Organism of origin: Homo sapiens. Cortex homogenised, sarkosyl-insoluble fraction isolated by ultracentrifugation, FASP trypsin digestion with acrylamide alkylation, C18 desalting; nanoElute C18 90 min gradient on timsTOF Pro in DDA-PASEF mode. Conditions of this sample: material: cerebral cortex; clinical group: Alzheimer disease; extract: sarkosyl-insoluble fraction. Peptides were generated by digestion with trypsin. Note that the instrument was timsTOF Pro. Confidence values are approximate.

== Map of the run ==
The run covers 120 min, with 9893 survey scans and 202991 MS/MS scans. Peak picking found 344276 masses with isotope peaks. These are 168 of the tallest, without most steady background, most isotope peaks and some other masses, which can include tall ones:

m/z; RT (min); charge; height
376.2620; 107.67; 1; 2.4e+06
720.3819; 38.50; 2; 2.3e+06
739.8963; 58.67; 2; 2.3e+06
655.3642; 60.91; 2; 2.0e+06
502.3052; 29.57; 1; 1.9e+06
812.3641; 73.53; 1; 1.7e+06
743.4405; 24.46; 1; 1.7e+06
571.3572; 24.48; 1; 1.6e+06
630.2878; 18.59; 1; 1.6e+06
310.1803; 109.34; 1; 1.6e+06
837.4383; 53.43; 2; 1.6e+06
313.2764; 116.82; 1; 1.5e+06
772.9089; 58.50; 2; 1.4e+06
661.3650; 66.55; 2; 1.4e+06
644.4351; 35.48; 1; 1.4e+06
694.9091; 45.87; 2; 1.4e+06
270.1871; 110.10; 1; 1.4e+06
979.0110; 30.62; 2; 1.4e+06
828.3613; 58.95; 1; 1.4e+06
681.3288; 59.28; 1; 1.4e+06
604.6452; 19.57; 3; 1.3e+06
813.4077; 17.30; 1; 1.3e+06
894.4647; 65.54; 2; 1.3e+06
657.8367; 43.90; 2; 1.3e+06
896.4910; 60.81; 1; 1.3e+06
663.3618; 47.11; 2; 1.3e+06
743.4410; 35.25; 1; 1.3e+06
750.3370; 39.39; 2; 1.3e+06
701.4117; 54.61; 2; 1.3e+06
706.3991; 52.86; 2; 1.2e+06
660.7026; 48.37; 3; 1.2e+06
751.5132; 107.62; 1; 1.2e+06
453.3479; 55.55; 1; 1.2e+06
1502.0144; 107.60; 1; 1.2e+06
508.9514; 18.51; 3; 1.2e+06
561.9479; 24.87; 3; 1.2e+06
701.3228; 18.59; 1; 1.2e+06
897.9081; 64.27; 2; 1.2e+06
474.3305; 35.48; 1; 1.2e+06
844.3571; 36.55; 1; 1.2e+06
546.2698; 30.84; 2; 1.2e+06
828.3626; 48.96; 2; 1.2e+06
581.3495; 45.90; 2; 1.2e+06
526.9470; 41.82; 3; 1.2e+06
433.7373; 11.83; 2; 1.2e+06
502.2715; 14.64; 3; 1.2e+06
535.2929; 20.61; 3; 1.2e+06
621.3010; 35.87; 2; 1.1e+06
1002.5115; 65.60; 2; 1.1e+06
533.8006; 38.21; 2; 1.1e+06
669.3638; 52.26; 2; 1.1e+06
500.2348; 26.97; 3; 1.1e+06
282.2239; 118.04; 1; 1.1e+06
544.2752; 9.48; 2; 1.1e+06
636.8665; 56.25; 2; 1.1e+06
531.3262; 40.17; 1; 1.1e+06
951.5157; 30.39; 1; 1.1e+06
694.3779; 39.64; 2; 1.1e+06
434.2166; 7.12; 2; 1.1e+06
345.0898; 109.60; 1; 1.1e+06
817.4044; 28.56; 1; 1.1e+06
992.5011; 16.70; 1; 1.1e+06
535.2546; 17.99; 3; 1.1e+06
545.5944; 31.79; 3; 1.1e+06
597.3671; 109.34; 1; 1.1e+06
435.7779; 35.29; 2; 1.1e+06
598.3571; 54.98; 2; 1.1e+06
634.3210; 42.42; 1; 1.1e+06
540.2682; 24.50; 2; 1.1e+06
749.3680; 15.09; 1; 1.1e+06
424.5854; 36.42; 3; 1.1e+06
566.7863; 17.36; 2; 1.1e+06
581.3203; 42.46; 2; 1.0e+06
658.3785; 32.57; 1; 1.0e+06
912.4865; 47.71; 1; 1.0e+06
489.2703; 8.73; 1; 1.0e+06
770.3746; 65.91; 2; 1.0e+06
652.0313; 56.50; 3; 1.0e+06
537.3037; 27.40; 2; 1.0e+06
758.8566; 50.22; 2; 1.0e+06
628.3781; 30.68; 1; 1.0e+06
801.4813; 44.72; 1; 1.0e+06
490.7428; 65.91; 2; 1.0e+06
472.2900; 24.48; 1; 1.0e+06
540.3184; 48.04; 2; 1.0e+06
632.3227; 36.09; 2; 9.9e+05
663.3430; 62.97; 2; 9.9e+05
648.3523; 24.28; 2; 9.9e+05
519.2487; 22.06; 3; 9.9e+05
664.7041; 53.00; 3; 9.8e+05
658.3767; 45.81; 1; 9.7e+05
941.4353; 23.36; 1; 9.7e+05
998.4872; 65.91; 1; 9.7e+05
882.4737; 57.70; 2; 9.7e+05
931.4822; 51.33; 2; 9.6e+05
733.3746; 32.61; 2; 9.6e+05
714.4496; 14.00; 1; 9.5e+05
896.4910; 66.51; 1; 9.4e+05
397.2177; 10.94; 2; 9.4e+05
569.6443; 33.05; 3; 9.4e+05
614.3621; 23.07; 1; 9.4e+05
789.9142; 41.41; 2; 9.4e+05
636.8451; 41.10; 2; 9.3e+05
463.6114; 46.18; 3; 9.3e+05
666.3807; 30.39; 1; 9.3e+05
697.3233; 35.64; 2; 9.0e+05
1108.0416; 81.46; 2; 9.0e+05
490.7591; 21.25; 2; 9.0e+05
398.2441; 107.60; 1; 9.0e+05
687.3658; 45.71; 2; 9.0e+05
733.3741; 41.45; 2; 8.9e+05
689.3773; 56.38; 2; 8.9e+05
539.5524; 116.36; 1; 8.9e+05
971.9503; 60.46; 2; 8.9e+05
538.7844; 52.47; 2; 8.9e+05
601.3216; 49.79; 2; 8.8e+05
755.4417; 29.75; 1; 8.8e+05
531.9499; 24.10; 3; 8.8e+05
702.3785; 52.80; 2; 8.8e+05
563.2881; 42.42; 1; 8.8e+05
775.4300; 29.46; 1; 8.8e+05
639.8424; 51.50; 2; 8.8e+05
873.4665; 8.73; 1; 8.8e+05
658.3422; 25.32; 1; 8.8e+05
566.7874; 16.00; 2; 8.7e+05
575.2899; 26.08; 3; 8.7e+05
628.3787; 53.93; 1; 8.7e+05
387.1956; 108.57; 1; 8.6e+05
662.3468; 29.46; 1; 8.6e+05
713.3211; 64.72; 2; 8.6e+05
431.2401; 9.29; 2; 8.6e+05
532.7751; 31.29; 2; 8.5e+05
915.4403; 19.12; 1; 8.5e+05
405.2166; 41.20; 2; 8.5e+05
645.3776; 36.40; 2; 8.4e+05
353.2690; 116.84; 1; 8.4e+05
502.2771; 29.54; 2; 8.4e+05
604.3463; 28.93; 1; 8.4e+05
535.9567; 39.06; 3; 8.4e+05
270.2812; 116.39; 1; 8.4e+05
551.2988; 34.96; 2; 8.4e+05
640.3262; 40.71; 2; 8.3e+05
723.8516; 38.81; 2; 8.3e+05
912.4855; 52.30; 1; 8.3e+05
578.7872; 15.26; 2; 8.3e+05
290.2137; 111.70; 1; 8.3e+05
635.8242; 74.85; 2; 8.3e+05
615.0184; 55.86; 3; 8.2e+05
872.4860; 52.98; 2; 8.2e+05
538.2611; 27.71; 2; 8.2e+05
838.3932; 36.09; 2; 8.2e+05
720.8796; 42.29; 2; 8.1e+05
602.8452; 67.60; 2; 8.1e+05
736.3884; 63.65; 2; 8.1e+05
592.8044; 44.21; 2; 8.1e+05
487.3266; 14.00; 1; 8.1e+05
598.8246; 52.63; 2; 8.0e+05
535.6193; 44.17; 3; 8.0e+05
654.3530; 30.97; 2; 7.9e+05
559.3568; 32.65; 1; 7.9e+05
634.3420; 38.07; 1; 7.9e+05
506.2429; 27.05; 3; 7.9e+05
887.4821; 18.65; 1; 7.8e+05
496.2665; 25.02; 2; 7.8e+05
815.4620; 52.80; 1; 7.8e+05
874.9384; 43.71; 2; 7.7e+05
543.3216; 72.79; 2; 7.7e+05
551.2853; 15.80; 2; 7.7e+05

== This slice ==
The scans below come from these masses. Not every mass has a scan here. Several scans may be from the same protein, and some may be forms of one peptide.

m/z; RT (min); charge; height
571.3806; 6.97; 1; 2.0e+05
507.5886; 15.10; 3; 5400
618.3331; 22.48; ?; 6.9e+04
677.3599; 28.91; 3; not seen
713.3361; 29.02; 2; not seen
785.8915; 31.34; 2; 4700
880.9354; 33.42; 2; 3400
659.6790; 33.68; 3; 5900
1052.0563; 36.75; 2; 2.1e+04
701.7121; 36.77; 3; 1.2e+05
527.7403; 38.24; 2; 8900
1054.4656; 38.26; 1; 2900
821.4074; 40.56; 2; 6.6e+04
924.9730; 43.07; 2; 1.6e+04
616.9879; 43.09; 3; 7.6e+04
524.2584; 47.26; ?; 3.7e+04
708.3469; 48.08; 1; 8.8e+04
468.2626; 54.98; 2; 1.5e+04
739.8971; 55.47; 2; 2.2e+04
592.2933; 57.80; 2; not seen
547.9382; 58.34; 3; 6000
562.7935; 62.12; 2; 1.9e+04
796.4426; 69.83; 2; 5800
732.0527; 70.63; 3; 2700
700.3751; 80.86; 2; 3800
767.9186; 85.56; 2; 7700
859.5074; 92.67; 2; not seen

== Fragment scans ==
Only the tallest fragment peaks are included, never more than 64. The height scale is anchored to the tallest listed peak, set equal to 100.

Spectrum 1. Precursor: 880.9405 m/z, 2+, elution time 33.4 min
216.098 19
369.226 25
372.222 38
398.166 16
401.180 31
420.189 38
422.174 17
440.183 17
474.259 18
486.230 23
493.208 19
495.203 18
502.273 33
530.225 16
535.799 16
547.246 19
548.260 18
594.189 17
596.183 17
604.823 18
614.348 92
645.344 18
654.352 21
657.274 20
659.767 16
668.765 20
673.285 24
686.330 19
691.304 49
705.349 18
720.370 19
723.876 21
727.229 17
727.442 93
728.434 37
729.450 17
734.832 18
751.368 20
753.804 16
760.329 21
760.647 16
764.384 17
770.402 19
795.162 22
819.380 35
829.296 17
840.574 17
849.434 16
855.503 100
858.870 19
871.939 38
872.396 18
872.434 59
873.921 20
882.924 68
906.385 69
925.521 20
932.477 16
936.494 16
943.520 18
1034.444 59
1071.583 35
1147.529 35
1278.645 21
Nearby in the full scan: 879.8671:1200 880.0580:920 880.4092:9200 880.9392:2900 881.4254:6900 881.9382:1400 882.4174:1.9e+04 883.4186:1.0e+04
ID: KTAAELLQSQGSQAGGSQ
Reliability: 40%
Source protein: Septin-6 (SEPTIN6, Q14141), if the peptide is right
Labelled peaks: 547.246 (y6) | 691.304 (y8) | 906.385 (y10) | 1034.444 (y11) | 1147.529 (y12) | 372.222 (b4) | 614.348 (b6) | 727.442 (b7) | 855.503 (b8) | 535.799 (b10(2+)) | 764.384 (b16(2+)) | 216.098 (y2-H2O) | 401.180 (y5-H2O) | 530.225 (y6-NH3) | 673.285 (y8-H2O) | 871.939 (p-H2O(2+)) | 872.434 (p-NH3(2+))

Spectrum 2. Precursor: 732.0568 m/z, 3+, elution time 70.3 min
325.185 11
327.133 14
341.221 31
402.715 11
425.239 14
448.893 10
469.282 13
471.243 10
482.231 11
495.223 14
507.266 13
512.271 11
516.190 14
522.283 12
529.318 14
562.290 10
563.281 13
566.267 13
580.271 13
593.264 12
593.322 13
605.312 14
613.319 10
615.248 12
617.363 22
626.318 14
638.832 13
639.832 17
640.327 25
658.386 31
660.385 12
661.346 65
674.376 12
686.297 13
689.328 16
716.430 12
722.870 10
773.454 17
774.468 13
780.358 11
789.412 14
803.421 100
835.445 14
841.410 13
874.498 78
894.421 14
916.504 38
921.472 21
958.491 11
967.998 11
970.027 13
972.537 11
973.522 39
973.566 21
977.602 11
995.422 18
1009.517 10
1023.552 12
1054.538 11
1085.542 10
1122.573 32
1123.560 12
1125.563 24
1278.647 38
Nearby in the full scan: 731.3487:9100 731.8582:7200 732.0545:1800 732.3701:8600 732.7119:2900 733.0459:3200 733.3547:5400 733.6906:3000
ID: AGESVLVHGASGGVGLAAC(+71.04)QIAR
Reliability: 90%
Source protein: Quinone oxidoreductase (CRYZ, Q08257)
Labelled peaks: 661.346 (y5) | 803.421 (y7) | 916.504 (y8) | 973.522 (y9) | 921.472 (b10) | 1122.573 (b13) | 1278.647 (b15) | 639.832 (b15(2+)) | 327.133 (b4-H2O) | 722.870 (b17-H2O(2+)) | 341.221 (internal VGLA) | 640.327 (b15(2+) M+1)

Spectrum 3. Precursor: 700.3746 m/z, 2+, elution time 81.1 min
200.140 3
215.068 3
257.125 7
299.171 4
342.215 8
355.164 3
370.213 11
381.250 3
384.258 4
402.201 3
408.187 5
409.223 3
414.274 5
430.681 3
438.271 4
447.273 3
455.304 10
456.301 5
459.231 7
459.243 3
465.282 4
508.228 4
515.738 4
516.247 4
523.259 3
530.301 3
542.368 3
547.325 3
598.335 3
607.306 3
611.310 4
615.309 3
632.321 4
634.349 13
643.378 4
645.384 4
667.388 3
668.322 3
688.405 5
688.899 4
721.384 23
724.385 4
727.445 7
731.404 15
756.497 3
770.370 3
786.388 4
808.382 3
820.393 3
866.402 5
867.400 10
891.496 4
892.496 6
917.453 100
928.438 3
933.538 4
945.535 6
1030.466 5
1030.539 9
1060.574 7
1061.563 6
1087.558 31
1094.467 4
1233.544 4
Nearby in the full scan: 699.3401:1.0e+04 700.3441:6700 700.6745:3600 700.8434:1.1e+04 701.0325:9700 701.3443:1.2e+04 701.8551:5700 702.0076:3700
ID: GAAIGIPYFTAYR
Reliability: 85%
Source protein: Quinone oxidoreductase (CRYZ, Q08257)
Labelled peaks: 409.223 (y3) | 820.393 (y6) | 917.453 (y7) | 459.231 (y7(2+)) | 1030.539 (y8) | 1087.558 (y9) | 370.213 (b5) | 465.282 (b6-H2O) | 342.215 (a5) | 381.250 (internal IGIP)

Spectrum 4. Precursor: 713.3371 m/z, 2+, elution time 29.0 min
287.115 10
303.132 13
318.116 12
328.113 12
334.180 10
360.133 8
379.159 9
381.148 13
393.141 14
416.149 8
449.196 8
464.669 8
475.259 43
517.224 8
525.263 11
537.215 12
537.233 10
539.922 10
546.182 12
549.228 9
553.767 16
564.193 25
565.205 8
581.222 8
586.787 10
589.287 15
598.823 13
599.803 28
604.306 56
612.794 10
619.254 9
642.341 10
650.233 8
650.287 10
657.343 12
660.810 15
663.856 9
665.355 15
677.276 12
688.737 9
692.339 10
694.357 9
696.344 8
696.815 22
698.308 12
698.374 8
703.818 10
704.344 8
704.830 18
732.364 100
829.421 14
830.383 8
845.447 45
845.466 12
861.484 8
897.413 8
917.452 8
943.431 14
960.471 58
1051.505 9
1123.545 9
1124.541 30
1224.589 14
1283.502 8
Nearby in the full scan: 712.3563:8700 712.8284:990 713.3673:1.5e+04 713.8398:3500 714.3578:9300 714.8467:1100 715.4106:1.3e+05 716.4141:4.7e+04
ID: SNTYDLQESNVR
Reliability: 99%
Source protein: Septin-6 (SEPTIN6, Q14141)
Labelled peaks: 475.259 (y4) | 604.306 (y5) | 732.364 (y6) | 845.447 (y7) | 960.471 (y8) | 1123.545 (y9) | 1224.589 (y10) | 612.794 (y10(2+)) | 303.132 (b3) | 581.222 (b5) | 943.431 (y8-NH3) | 553.767 (y9-NH3(2+)) | 660.810 (y11-H2O(2+)) | 564.193 (b5-NH3) | 677.276 (b6-NH3) | 704.830 (p-NH3(2+)) | 379.159 (internal NTY)

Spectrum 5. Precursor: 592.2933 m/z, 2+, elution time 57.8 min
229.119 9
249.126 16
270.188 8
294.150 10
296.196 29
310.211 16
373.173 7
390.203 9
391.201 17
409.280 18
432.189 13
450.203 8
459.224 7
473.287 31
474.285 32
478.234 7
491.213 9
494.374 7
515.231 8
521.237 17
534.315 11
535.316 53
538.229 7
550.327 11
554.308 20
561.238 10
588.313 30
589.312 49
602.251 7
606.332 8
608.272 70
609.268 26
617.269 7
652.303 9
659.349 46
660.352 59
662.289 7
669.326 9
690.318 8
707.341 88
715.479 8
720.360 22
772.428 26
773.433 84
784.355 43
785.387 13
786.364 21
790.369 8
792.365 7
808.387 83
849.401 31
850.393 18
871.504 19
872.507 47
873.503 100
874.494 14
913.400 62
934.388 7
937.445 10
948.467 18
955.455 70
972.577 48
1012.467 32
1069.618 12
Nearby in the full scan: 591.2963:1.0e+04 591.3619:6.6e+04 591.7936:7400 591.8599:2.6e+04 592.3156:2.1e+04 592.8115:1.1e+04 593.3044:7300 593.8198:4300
ID: DIFTVSMNEK
Reliability: 99%
Source protein: Sulfotransferase 4A1 (SULT4A1, Q9BR01)
Labelled peaks: 390.203 (y3) | 521.237 (y4) | 608.272 (y5) | 707.341 (y6) | 808.387 (y7) | 955.455 (y8) | 478.234 (y8(2+)) | 229.119 (b2) | 373.173 (y3-NH3) | 690.318 (y6-NH3) | 790.369 (y7-H2O) | 937.445 (y8-H2O) | 459.224 (b4-H2O) | 432.189 (internal VSMN)

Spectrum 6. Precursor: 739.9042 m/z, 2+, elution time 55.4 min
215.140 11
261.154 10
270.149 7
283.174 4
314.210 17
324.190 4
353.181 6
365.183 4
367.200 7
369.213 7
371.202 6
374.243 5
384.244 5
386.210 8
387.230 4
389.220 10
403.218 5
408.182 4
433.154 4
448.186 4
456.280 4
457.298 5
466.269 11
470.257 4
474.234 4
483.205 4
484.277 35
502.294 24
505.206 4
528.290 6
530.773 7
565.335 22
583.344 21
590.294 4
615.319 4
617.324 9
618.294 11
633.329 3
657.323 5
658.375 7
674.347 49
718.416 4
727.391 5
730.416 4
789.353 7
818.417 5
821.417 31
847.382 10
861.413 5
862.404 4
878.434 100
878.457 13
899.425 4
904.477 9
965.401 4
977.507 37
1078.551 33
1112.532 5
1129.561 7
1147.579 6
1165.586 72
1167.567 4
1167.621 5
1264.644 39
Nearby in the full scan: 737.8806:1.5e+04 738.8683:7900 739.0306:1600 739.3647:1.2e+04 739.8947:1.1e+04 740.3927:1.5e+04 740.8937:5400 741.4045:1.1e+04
ID: TIVSTVGFGDQINK
Reliability: 99%
Source protein: Septin-6 (SEPTIN6, Q14141)
Labelled peaks: 261.154 (y2) | 374.243 (y3) | 617.324 (y5) | 674.347 (y6) | 821.417 (y7) | 878.434 (y8) | 1078.551 (y10) | 1165.586 (y11) | 1264.644 (y12) | 215.140 (b2) | 314.210 (b3) | 502.294 (b5) | 658.375 (b7) | 977.507 (b10) | 657.323 (y6-NH3) | 861.413 (y8-NH3) | 530.773 (y10-H2O(2+)) | 1147.579 (y11-H2O) | 484.277 (b5-H2O) | 583.344 (b6-H2O) | 448.186 (internal FGDQ)

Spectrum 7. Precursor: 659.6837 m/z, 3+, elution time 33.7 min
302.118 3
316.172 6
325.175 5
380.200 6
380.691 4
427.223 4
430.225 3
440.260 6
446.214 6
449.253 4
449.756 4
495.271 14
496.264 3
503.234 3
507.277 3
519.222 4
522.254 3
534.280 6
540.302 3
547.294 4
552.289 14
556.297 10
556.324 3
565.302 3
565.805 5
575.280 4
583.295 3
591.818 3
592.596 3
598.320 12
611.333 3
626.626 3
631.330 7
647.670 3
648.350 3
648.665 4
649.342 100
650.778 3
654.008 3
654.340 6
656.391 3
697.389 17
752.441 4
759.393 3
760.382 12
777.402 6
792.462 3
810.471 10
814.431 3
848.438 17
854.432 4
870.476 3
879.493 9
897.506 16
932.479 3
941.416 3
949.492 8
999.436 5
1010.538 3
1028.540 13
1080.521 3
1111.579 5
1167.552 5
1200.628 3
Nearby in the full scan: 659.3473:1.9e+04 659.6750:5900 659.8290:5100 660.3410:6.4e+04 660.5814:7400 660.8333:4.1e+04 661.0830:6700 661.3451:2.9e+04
ID: KAAPTEVLSMTAQPGPGHGK
Reliability: 99%
Source protein: Phosphatidylinositol 4-phosphate 5-kinase type-1 gamma (PIP5K1C, O60331)
Labelled peaks: 495.271 (y5) | 552.289 (y6) | 649.342 (y7) | 325.175 (y7(2+)) | 777.402 (y8) | 848.438 (y9) | 949.492 (y10) | 1080.521 (y11) | 1167.552 (y12) | 598.320 (b6) | 697.389 (b7) | 810.471 (b8) | 897.506 (b9) | 449.253 (b9(2+)) | 1028.540 (b10) | 565.302 (b11(2+)) | 1200.628 (b12) | 760.382 (y8-NH3) | 380.691 (y8-NH3(2+)) | 575.280 (y12-H2O(2+)) | 792.462 (b8-H2O) | 879.493 (b9-H2O) | 1010.538 (b10-H2O) | 1111.579 (b11-H2O) | 556.297 (b11-H2O(2+)) | 591.818 (b12-H2O(2+)) | 654.008 (p-NH3(3+)) | 446.214 (internal PGPGH) | 503.234 (internal PGPGHG) | 540.302 (internal PTEVL) | 654.340 (p-NH3(3+) M+1)

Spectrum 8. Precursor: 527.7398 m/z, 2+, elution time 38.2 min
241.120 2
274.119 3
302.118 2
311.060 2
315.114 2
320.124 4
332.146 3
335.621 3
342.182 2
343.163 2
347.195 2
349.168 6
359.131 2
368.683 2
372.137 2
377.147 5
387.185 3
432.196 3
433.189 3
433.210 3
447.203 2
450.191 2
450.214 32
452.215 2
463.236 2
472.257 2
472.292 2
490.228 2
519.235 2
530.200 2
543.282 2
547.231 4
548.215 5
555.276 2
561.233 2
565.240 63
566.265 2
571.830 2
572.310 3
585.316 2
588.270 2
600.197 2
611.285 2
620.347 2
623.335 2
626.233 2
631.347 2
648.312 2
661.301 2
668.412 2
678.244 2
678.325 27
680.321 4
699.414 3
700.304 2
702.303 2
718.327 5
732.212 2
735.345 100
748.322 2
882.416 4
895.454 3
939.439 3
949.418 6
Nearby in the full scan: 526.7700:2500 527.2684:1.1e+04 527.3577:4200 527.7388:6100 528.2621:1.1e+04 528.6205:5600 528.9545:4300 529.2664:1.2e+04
ID: DGFGIDTC(+71.04)R
Reliability: 99%
Source protein: Calpain small subunit 1 (CAPNS1, P04632)
Labelled peaks: 349.168 (y2) | 450.214 (y3) | 565.240 (y4) | 678.325 (y5) | 735.345 (y6) | 882.416 (y7) | 939.439 (y8) | 320.124 (b3) | 377.147 (b4) | 490.228 (b5) | 433.189 (y3-NH3) | 547.231 (y4-H2O) | 548.215 (y4-NH3) | 274.119 (y4-H2O(2+)) | 661.301 (y5-NH3) | 718.327 (y6-NH3) | 302.118 (b3-H2O) | 359.131 (b4-H2O) | 387.185 (internal GIDT) | 433.210 (internal FGID)

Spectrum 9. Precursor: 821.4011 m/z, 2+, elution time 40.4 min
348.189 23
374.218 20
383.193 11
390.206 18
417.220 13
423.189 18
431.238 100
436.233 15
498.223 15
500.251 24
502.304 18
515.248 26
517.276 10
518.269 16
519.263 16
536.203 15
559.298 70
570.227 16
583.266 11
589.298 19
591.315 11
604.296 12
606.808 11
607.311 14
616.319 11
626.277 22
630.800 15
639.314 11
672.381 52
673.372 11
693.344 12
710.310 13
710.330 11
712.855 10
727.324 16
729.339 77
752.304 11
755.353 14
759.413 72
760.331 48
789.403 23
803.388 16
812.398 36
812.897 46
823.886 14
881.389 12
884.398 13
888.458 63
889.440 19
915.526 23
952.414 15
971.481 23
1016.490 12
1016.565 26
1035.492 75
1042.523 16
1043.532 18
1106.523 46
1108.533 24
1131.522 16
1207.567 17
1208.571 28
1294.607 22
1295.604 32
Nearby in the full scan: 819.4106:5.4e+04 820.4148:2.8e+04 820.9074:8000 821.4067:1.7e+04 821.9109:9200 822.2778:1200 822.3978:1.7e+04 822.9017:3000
ID: ALYSTAM(+15.99)ESIQGGAAR
Reliability: 99%
Source protein: Phosphatidylinositol 4-phosphate 5-kinase type-1 gamma (PIP5K1C, O60331)
Labelled peaks: 374.218 (y4) | 431.238 (y5) | 559.298 (y6) | 672.381 (y7) | 759.413 (y8) | 888.458 (y9) | 1035.492 (y10) | 1106.523 (y11) | 1207.567 (y12) | 604.296 (y12(2+)) | 1294.607 (y13) | 729.339 (y14(2+)) | 348.189 (b3) | 607.311 (b6) | 417.220 (b4-H2O) | 518.269 (b5-H2O) | 589.298 (b6-H2O) | 952.414 (b9-H2O) | 789.403 (p-CH4SO(2+)) | 812.398 (p-H2O(2+)) | 812.897 (p-NH3(2+)) | 423.189 (internal YSTA) | 1295.604 (y13 M+1)

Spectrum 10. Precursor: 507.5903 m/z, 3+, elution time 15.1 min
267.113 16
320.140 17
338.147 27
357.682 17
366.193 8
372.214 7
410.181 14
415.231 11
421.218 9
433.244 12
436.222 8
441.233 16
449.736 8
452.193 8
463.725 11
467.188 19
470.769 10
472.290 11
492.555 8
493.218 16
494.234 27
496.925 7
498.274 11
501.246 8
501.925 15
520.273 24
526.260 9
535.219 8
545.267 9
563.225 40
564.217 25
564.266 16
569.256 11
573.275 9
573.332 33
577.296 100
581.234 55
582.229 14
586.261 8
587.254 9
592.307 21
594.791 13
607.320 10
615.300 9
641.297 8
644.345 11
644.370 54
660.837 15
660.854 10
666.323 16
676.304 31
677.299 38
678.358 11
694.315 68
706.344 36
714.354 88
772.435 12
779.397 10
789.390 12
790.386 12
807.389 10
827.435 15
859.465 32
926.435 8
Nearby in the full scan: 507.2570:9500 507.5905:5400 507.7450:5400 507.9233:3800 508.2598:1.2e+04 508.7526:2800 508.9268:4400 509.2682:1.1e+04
ID: EAHENIIHGSGATGK
Reliability: 99%
Source protein: Quinone oxidoreductase (CRYZ, Q08257)
Labelled peaks: 433.244 (y5) | 520.273 (y6) | 577.296 (y7) | 714.354 (y8) | 357.682 (y8(2+)) | 827.435 (y9) | 470.769 (y10(2+)) | 592.307 (y12(2+)) | 660.837 (y13(2+)) | 338.147 (b3) | 467.188 (b4) | 581.234 (b5) | 694.315 (b6) | 807.389 (b7) | 501.246 (b9(2+)) | 573.275 (b11(2+)) | 415.231 (y5-H2O) | 320.140 (b3-H2O) | 563.225 (b5-H2O) | 676.304 (b6-H2O) | 677.299 (b6-NH3) | 789.390 (b7-H2O) | 790.386 (b7-NH3) | 926.435 (b8-H2O) | 463.725 (b8-H2O(2+)) | 564.266 (b11-H2O(2+)) | 666.323 (a6) | 452.193 (internal AHEN) | 494.234 (internal HENI)

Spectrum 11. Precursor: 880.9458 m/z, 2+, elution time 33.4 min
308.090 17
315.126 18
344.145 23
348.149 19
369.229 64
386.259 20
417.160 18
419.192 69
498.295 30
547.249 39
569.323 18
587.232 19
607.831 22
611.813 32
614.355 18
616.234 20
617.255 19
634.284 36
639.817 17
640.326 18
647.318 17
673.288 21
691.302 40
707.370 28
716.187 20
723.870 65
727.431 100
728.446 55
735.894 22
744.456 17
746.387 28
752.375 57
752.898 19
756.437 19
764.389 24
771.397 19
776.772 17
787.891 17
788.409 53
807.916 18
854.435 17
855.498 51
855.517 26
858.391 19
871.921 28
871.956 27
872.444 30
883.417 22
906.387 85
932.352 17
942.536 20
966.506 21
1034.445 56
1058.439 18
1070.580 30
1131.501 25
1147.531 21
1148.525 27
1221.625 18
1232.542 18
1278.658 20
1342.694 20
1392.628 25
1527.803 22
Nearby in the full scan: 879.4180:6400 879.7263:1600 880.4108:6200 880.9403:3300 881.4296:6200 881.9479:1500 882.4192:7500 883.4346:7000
ID: KTAAELLQSQGSQAGGSQ
Reliability: 99%
Source protein: Septin-6 (SEPTIN6, Q14141)
Labelled peaks: 348.149 (y4) | 419.192 (y5) | 547.249 (y6) | 634.284 (y7) | 691.302 (y8) | 906.387 (y10) | 1034.445 (y11) | 1147.531 (y12) | 614.355 (b6) | 727.431 (b7) | 855.498 (b8) | 942.536 (b9) | 1070.580 (b10) | 607.831 (b12(2+)) | 1342.694 (b13) | 707.370 (b14(2+)) | 735.894 (b15(2+)) | 1527.803 (b16) | 764.389 (b16(2+)) | 807.916 (b17(2+)) | 617.255 (y7-NH3) | 673.288 (y8-H2O) | 871.921 (p-H2O(2+)) | 872.444 (p-NH3(2+)) | 1148.525 (y12 M+1)

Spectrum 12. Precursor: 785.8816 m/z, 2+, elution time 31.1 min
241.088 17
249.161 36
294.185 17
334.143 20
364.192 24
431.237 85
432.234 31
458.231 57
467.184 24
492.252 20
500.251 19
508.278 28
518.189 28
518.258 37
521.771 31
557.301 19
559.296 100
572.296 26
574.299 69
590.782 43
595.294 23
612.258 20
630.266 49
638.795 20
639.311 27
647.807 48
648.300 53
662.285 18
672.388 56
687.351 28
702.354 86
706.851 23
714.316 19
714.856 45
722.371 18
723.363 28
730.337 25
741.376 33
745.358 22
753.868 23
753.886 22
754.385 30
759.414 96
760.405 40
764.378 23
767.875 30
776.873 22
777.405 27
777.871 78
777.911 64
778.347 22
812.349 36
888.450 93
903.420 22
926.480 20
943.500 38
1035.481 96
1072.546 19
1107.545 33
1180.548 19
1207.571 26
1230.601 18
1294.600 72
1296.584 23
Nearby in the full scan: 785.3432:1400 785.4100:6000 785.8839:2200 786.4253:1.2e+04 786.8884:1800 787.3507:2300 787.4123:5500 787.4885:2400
Relative to scan 9, the neutral mass is about 71.04 Da lighter. Shared peaks include that scan's y5, y6, y7, y8, y9, y10, y12 and y13.
ID: LYSTAM(+15.99)ESIQGGAAR
Reliability: 99%
Source protein: Phosphatidylinositol 4-phosphate 5-kinase type-1 gamma (PIP5K1C, O60331)
Labelled peaks: 431.237 (y5) | 559.296 (y6) | 672.388 (y7) | 759.414 (y8) | 888.450 (y9) | 1035.481 (y10) | 518.258 (y10(2+)) | 1207.571 (y12) | 1294.600 (y13) | 647.807 (y13(2+)) | 364.192 (b3) | 812.349 (b7) | 595.294 (y12-H2O(2+)) | 1230.601 (y13-CH4SO) | 638.795 (y13-H2O(2+)) | 249.161 (a2) | 753.886 (p-CH4SO(2+)) | 776.873 (p-H2O(2+)) | 754.385 (p-CH4SO(2+) M+1)

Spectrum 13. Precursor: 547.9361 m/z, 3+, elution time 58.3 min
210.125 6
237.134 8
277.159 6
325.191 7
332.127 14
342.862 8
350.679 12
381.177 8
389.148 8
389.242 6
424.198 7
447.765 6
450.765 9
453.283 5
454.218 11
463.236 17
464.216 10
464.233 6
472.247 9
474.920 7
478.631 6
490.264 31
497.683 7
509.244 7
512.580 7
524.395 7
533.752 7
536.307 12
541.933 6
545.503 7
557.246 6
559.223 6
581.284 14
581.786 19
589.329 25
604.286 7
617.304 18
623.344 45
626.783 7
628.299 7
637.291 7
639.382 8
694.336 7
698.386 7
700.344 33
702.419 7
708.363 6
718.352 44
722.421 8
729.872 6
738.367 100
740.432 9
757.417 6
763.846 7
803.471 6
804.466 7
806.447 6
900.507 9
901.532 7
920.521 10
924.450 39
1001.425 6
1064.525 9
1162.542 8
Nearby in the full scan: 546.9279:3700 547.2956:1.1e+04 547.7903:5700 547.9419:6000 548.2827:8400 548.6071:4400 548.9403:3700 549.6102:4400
ID: VHPEPGTWDSFLEK
Reliability: 99%
Source protein: Sulfotransferase 1A1 (SULT1A1, P50225)
Labelled peaks: 389.242 (y3) | 536.307 (y4) | 623.344 (y5) | 738.367 (y6) | 924.450 (y7) | 237.134 (b2) | 463.236 (b4) | 617.304 (b6) | 718.352 (b7) | 454.218 (y7-NH3(2+)) | 1064.525 (y9-H2O) | 1162.542 (y10-NH3) | 581.284 (y10-H2O(2+)) | 694.336 (y12-H2O(2+)) | 700.344 (b7-H2O) | 350.679 (b7-H2O(2+)) | 541.933 (p-H2O(3+)) | 381.177 (internal PEPG) | 389.148 (internal WDS) | 581.786 (y10-H2O(2+) M+1)

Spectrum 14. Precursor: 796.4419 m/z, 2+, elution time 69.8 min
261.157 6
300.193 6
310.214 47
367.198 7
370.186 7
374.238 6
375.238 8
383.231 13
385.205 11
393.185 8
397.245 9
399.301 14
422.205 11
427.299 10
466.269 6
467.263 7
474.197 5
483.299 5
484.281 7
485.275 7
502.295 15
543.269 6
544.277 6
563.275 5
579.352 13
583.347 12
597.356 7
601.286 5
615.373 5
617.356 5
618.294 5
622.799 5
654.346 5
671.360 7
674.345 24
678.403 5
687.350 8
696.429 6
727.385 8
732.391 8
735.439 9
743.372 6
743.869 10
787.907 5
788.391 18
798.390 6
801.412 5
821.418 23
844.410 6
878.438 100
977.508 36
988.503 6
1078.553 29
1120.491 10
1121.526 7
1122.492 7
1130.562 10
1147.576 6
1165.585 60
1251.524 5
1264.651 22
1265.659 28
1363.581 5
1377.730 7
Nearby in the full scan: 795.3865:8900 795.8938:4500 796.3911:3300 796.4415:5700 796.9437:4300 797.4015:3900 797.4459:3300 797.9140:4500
Relative to scan 6, the neutral mass is about 113.08 Da heavier. Shared peaks include scan 6's y2, y3, y6, y7, y8, y10, y11 and y12. Moved by the same mass: that scan's b5 to 615.373 (b6 here).
ID: LTIVSTVGFGDQINK
Reliability: 99%
Source protein: Septin-6 (SEPTIN6, Q14141)
Labelled peaks: 261.157 (y2) | 374.238 (y3) | 502.295 (y4) | 674.345 (y6) | 821.418 (y7) | 878.438 (y8) | 977.508 (y9) | 1078.553 (y10) | 1165.585 (y11) | 1264.651 (y12) | 1377.730 (y13) | 427.299 (b4) | 615.373 (b6) | 485.275 (y4-NH3) | 1147.576 (y11-H2O) | 310.214 (b3-H2O) | 597.356 (b6-H2O) | 696.429 (b7-H2O) | 300.193 (internal IVS) | 1265.659 (y12 M+1)

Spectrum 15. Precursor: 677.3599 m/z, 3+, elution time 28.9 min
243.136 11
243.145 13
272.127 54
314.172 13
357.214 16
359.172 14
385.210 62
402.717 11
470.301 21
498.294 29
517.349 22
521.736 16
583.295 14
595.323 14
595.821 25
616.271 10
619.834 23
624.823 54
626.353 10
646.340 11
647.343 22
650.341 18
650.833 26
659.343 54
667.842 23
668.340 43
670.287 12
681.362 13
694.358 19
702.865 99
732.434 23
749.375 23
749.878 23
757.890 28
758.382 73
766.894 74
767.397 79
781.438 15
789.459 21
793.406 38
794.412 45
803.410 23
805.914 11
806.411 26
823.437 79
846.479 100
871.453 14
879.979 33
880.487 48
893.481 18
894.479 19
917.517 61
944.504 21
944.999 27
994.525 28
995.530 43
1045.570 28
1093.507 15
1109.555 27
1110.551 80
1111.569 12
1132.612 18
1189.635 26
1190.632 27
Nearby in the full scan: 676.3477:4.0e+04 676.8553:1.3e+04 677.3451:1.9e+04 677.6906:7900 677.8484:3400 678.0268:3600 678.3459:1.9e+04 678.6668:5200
ID: AAELLQSQGSQAGGSQTLKR
Reliability: 99%
Source protein: Septin-6 (SEPTIN6, Q14141)
Labelled peaks: 517.349 (y4) | 732.434 (y6) | 789.459 (y7) | 846.479 (y8) | 917.517 (y9) | 1045.570 (y10) | 1132.612 (y11) | 1189.635 (y12) | 595.323 (y12(2+)) | 659.343 (y13(2+)) | 702.865 (y14(2+)) | 766.894 (y15(2+)) | 823.437 (y16(2+)) | 879.979 (y17(2+)) | 944.504 (y18(2+)) | 272.127 (b3) | 385.210 (b4) | 498.294 (b5) | 626.353 (b6) | 650.341 (y13-H2O(2+)) | 650.833 (y13-NH3(2+)) | 694.358 (y14-NH3(2+)) | 757.890 (y15-H2O(2+)) | 758.382 (y15-NH3(2+)) | 357.214 (a4) | 470.301 (a5) | 243.136 (internal EL) | 314.172 (internal AEL) | 767.397 (y15(2+) M+1) | 880.487 (y17(2+) M+1) | 944.999 (y18(2+) M+1) | 1190.632 (y12 M+1)

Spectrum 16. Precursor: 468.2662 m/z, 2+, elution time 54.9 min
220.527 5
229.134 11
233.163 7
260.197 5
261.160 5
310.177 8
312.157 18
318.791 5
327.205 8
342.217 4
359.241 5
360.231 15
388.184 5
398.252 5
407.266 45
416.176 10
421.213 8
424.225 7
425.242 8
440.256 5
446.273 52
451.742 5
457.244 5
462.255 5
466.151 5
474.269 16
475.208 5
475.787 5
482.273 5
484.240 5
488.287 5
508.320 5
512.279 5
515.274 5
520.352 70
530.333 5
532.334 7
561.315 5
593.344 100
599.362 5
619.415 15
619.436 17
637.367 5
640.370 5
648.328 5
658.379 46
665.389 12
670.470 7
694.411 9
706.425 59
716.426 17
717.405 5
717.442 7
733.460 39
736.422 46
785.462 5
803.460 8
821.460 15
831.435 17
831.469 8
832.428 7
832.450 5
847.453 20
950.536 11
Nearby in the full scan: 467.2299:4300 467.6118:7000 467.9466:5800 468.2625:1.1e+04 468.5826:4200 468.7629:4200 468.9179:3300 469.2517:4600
ID: DSNVLFLK
Reliability: 99%
Source protein: Sulfotransferase 4A1 (SULT4A1, Q9BR01)
Labelled peaks: 260.197 (y2) | 407.266 (y3) | 520.352 (y4) | 619.415 (y5) | 733.460 (y6) | 416.176 (b4) | 716.426 (y6-NH3) | 803.460 (y7-NH3) | 388.184 (a4) | 327.205 (internal NVL) | 360.231 (internal VLF) | 474.269 (internal NVLF)

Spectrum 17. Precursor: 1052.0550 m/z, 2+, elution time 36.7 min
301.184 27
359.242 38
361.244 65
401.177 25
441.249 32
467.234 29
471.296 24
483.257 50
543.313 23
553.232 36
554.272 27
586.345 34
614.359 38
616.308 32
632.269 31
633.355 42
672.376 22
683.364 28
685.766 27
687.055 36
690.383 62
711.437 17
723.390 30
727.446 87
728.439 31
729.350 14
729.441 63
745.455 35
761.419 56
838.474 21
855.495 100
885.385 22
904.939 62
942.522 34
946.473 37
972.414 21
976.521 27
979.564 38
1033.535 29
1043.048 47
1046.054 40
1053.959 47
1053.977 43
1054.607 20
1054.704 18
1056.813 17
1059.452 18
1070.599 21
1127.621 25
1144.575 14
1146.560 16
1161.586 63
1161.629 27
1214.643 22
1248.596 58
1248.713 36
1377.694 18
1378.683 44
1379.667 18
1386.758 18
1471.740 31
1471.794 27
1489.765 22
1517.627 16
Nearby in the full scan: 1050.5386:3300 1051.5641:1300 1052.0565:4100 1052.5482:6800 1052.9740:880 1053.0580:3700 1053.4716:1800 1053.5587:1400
Against scan 11, the neutral mass is about 342.22 Da heavier. Shared peaks include scan 11's b6, b7, b8, b9 and b10. Shifted by that mass: scan 11's y4 to 690.383 (y7 here), y5 to 761.419 (y8 here), y7 to 976.521 (y10 here), y8 to 1033.535 (y11 here), y10 to 1248.596 (y13 here).
ID: KTAAELLQSQGSQAGGSQTLK
Reliability: 99%
Source protein: Septin-6 (SEPTIN6, Q14141)
Labelled peaks: 361.244 (y3) | 633.355 (y6) | 690.383 (y7) | 761.419 (y8) | 976.521 (y10) | 1033.535 (y11) | 1161.586 (y12) | 1248.596 (y13) | 1489.765 (y15) | 301.184 (b3) | 614.359 (b6) | 727.446 (b7) | 855.495 (b8) | 942.522 (b9) | 1070.599 (b10) | 1127.621 (b11) | 1214.643 (b12) | 471.296 (y4-H2O) | 672.376 (y7-H2O) | 1144.575 (y12-NH3) | 616.308 (y13-NH3(2+)) | 1471.740 (y15-H2O) | 483.257 (b5-H2O) | 838.474 (b8-NH3) | 1043.048 (p-H2O(2+)) | 401.177 (internal QSQG)

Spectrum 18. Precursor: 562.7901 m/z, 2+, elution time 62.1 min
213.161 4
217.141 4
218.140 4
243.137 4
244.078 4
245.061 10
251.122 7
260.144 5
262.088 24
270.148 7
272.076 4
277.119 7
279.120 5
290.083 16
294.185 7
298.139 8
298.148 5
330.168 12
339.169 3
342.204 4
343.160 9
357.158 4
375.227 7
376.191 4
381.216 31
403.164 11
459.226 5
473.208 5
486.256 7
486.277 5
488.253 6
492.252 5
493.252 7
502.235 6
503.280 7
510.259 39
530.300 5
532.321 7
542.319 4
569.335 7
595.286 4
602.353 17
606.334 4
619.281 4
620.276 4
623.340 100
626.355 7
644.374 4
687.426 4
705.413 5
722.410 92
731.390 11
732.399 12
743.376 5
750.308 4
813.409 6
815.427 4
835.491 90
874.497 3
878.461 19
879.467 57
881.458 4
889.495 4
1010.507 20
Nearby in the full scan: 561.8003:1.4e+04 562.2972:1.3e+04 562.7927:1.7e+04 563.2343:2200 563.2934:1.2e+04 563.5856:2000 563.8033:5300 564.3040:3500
ID: DC(+71.04)LVLESFK
Reliability: 99%
Source protein: Phosphatidylinositol 4-phosphate 5-kinase type-1 gamma (PIP5K1C, O60331)
Labelled peaks: 294.185 (y2) | 381.216 (y3) | 510.259 (y4) | 623.340 (y5) | 722.410 (y6) | 835.491 (y7) | 290.083 (b2) | 403.164 (b3) | 502.235 (b4) | 492.252 (y4-H2O) | 262.088 (a2) | 213.161 (internal LV) | 243.137 (internal LE) | 330.168 (internal LES) | 342.204 (internal VLE)

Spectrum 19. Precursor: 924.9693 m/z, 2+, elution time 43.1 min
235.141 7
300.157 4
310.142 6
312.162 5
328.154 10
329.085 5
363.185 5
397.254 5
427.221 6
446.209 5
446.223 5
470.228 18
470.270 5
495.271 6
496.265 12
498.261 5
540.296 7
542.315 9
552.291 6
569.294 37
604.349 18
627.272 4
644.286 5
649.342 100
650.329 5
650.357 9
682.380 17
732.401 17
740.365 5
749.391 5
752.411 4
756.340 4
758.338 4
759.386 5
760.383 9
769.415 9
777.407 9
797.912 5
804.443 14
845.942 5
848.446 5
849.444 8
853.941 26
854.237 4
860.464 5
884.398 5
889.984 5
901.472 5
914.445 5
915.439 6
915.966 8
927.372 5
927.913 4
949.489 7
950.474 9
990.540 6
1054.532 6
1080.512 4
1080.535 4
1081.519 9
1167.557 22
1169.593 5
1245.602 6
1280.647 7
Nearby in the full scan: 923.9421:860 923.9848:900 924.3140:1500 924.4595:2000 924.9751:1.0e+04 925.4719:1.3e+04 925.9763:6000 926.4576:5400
Against scan 7, this peptide measures about 128.11 Da lighter. The peaks in common include that scan's y5, y6, y7, y8, y9, y10, y11 and y12. Shifted by that mass: that scan's b7 to 569.294 (b6 here), b8 to 682.380 (b7 here), b9 to 769.415 (b8 here).
ID: AAPTEVLSMTAQPGPGHGK
Reliability: 99%
Source protein: Phosphatidylinositol 4-phosphate 5-kinase type-1 gamma (PIP5K1C, O60331)
Labelled peaks: 495.271 (y5) | 552.291 (y6) | 649.342 (y7) | 777.407 (y8) | 848.446 (y9) | 949.489 (y10) | 1080.535 (y11) | 1167.557 (y12) | 1280.647 (y13) | 853.941 (y17(2+)) | 470.228 (b5) | 569.294 (b6) | 682.380 (b7) | 769.415 (b8) | 760.383 (y8-NH3) | 1054.532 (b11-H2O) | 915.966 (p-H2O(2+)) | 310.142 (internal PTE-H2O) | 328.154 (internal PTE) | 427.221 (internal PTEV)

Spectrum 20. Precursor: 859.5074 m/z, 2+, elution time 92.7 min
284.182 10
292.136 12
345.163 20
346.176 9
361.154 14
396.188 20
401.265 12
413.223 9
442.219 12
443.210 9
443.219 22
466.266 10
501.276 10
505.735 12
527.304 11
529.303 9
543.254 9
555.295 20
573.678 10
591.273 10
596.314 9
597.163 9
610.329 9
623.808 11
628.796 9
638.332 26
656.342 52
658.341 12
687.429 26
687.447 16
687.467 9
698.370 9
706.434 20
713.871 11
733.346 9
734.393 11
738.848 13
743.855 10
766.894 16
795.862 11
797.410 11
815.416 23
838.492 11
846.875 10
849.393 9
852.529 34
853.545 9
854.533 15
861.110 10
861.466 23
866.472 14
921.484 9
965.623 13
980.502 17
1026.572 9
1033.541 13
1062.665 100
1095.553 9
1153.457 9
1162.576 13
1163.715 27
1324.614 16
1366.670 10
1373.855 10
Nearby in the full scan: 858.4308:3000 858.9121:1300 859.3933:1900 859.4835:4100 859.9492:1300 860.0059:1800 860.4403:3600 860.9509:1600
ID: IGC(+71.04)PLTPLPPVSIAIR
Reliability: 90%
Source protein: Rab3 GTPase-activating protein catalytic subunit (RAB3GAP1, Q15042)
Labelled peaks: 852.529 (y8) | 965.623 (y9) | 1062.665 (y10) | 1163.715 (y11) | 1373.855 (y13) | 687.429 (y13(2+)) | 345.163 (b3) | 555.295 (b5) | 656.342 (b6) | 866.472 (b8) | 638.332 (b6-H2O) | 527.304 (a5)

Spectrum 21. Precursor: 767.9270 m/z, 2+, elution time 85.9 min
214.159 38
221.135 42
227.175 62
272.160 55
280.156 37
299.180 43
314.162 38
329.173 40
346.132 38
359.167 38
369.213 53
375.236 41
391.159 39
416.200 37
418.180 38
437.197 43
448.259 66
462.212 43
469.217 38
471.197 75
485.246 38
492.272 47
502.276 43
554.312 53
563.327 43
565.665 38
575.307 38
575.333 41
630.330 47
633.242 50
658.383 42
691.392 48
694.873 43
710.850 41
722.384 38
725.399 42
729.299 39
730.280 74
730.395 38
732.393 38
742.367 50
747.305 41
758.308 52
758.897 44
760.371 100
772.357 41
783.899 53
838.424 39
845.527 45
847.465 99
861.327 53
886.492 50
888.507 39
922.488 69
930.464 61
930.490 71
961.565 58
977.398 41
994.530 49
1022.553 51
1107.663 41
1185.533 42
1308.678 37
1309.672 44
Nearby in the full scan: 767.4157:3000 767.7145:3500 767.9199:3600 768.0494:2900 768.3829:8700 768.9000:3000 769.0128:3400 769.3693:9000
ID: no confident match

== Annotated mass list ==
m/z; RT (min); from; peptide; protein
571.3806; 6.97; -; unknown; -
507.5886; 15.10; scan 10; EAHENIIHGSGATGK; CRYZ
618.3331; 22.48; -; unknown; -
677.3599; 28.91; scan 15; AAELLQSQGSQAGGSQTLKR; SEPTIN6
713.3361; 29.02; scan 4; SNTYDLQESNVR; SEPTIN6
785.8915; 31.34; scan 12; LYSTAM(+15.99)ESIQGGAAR; PIP5K1C
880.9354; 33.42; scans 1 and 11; KTAAELLQSQGSQAGGSQ; SEPTIN6
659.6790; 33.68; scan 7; KAAPTEVLSMTAQPGPGHGK; PIP5K1C
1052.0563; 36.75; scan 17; KTAAELLQSQGSQAGGSQTLK; SEPTIN6
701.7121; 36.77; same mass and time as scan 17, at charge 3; KTAAELLQSQGSQAGGSQTLK; SEPTIN6
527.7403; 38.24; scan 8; DGFGIDTC(+71.04)R; CAPNS1
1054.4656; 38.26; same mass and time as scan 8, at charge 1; DGFGIDTC(+71.04)R; CAPNS1
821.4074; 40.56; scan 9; ALYSTAM(+15.99)ESIQGGAAR; PIP5K1C
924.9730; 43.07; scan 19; AAPTEVLSMTAQPGPGHGK; PIP5K1C
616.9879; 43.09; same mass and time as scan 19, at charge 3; AAPTEVLSMTAQPGPGHGK; PIP5K1C
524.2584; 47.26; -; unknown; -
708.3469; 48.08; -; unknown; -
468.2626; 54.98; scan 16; DSNVLFLK; SULT4A1
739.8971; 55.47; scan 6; TIVSTVGFGDQINK; SEPTIN6
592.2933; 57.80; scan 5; DIFTVSMNEK; SULT4A1
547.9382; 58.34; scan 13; VHPEPGTWDSFLEK; SULT1A1
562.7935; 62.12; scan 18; DC(+71.04)LVLESFK; PIP5K1C
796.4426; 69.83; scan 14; LTIVSTVGFGDQINK; SEPTIN6
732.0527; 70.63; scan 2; AGESVLVHGASGGVGLAAC(+71.04)QIAR; CRYZ
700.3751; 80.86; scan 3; GAAIGIPYFTAYR; CRYZ
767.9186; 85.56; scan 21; unknown; -
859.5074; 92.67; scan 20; IGC(+71.04)PLTPLPPVSIAIR; RAB3GAP1

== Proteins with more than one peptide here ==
- Scans 2, 3 and 10: 3 peptides of Quinone oxidoreductase (CRYZ, Q08257). These scans cover residues 126-138, 148-170 and 310-324 of its 329 residues.
- Scans 4, 6, 11, 14, 15 and 17: 6 peptides of Septin-6 (SEPTIN6, Q14141). These scans cover residues 83-94, 97-111 and 400-421 of its 434 residues. Scan 1 may belong here too.
- Scans 5 and 16: 2 peptides of Sulfotransferase 4A1 (SULT4A1, Q9BR01). These scans cover residues 188-195 and 255-264 of its 284 residues.
- Scans 7, 9, 12, 18 and 19: 5 peptides of Phosphatidylinositol 4-phosphate 5-kinase type-1 gamma (PIP5K1C, O60331). These scans cover residues 37-56, 305-313 and 352-367 of its 668 residues.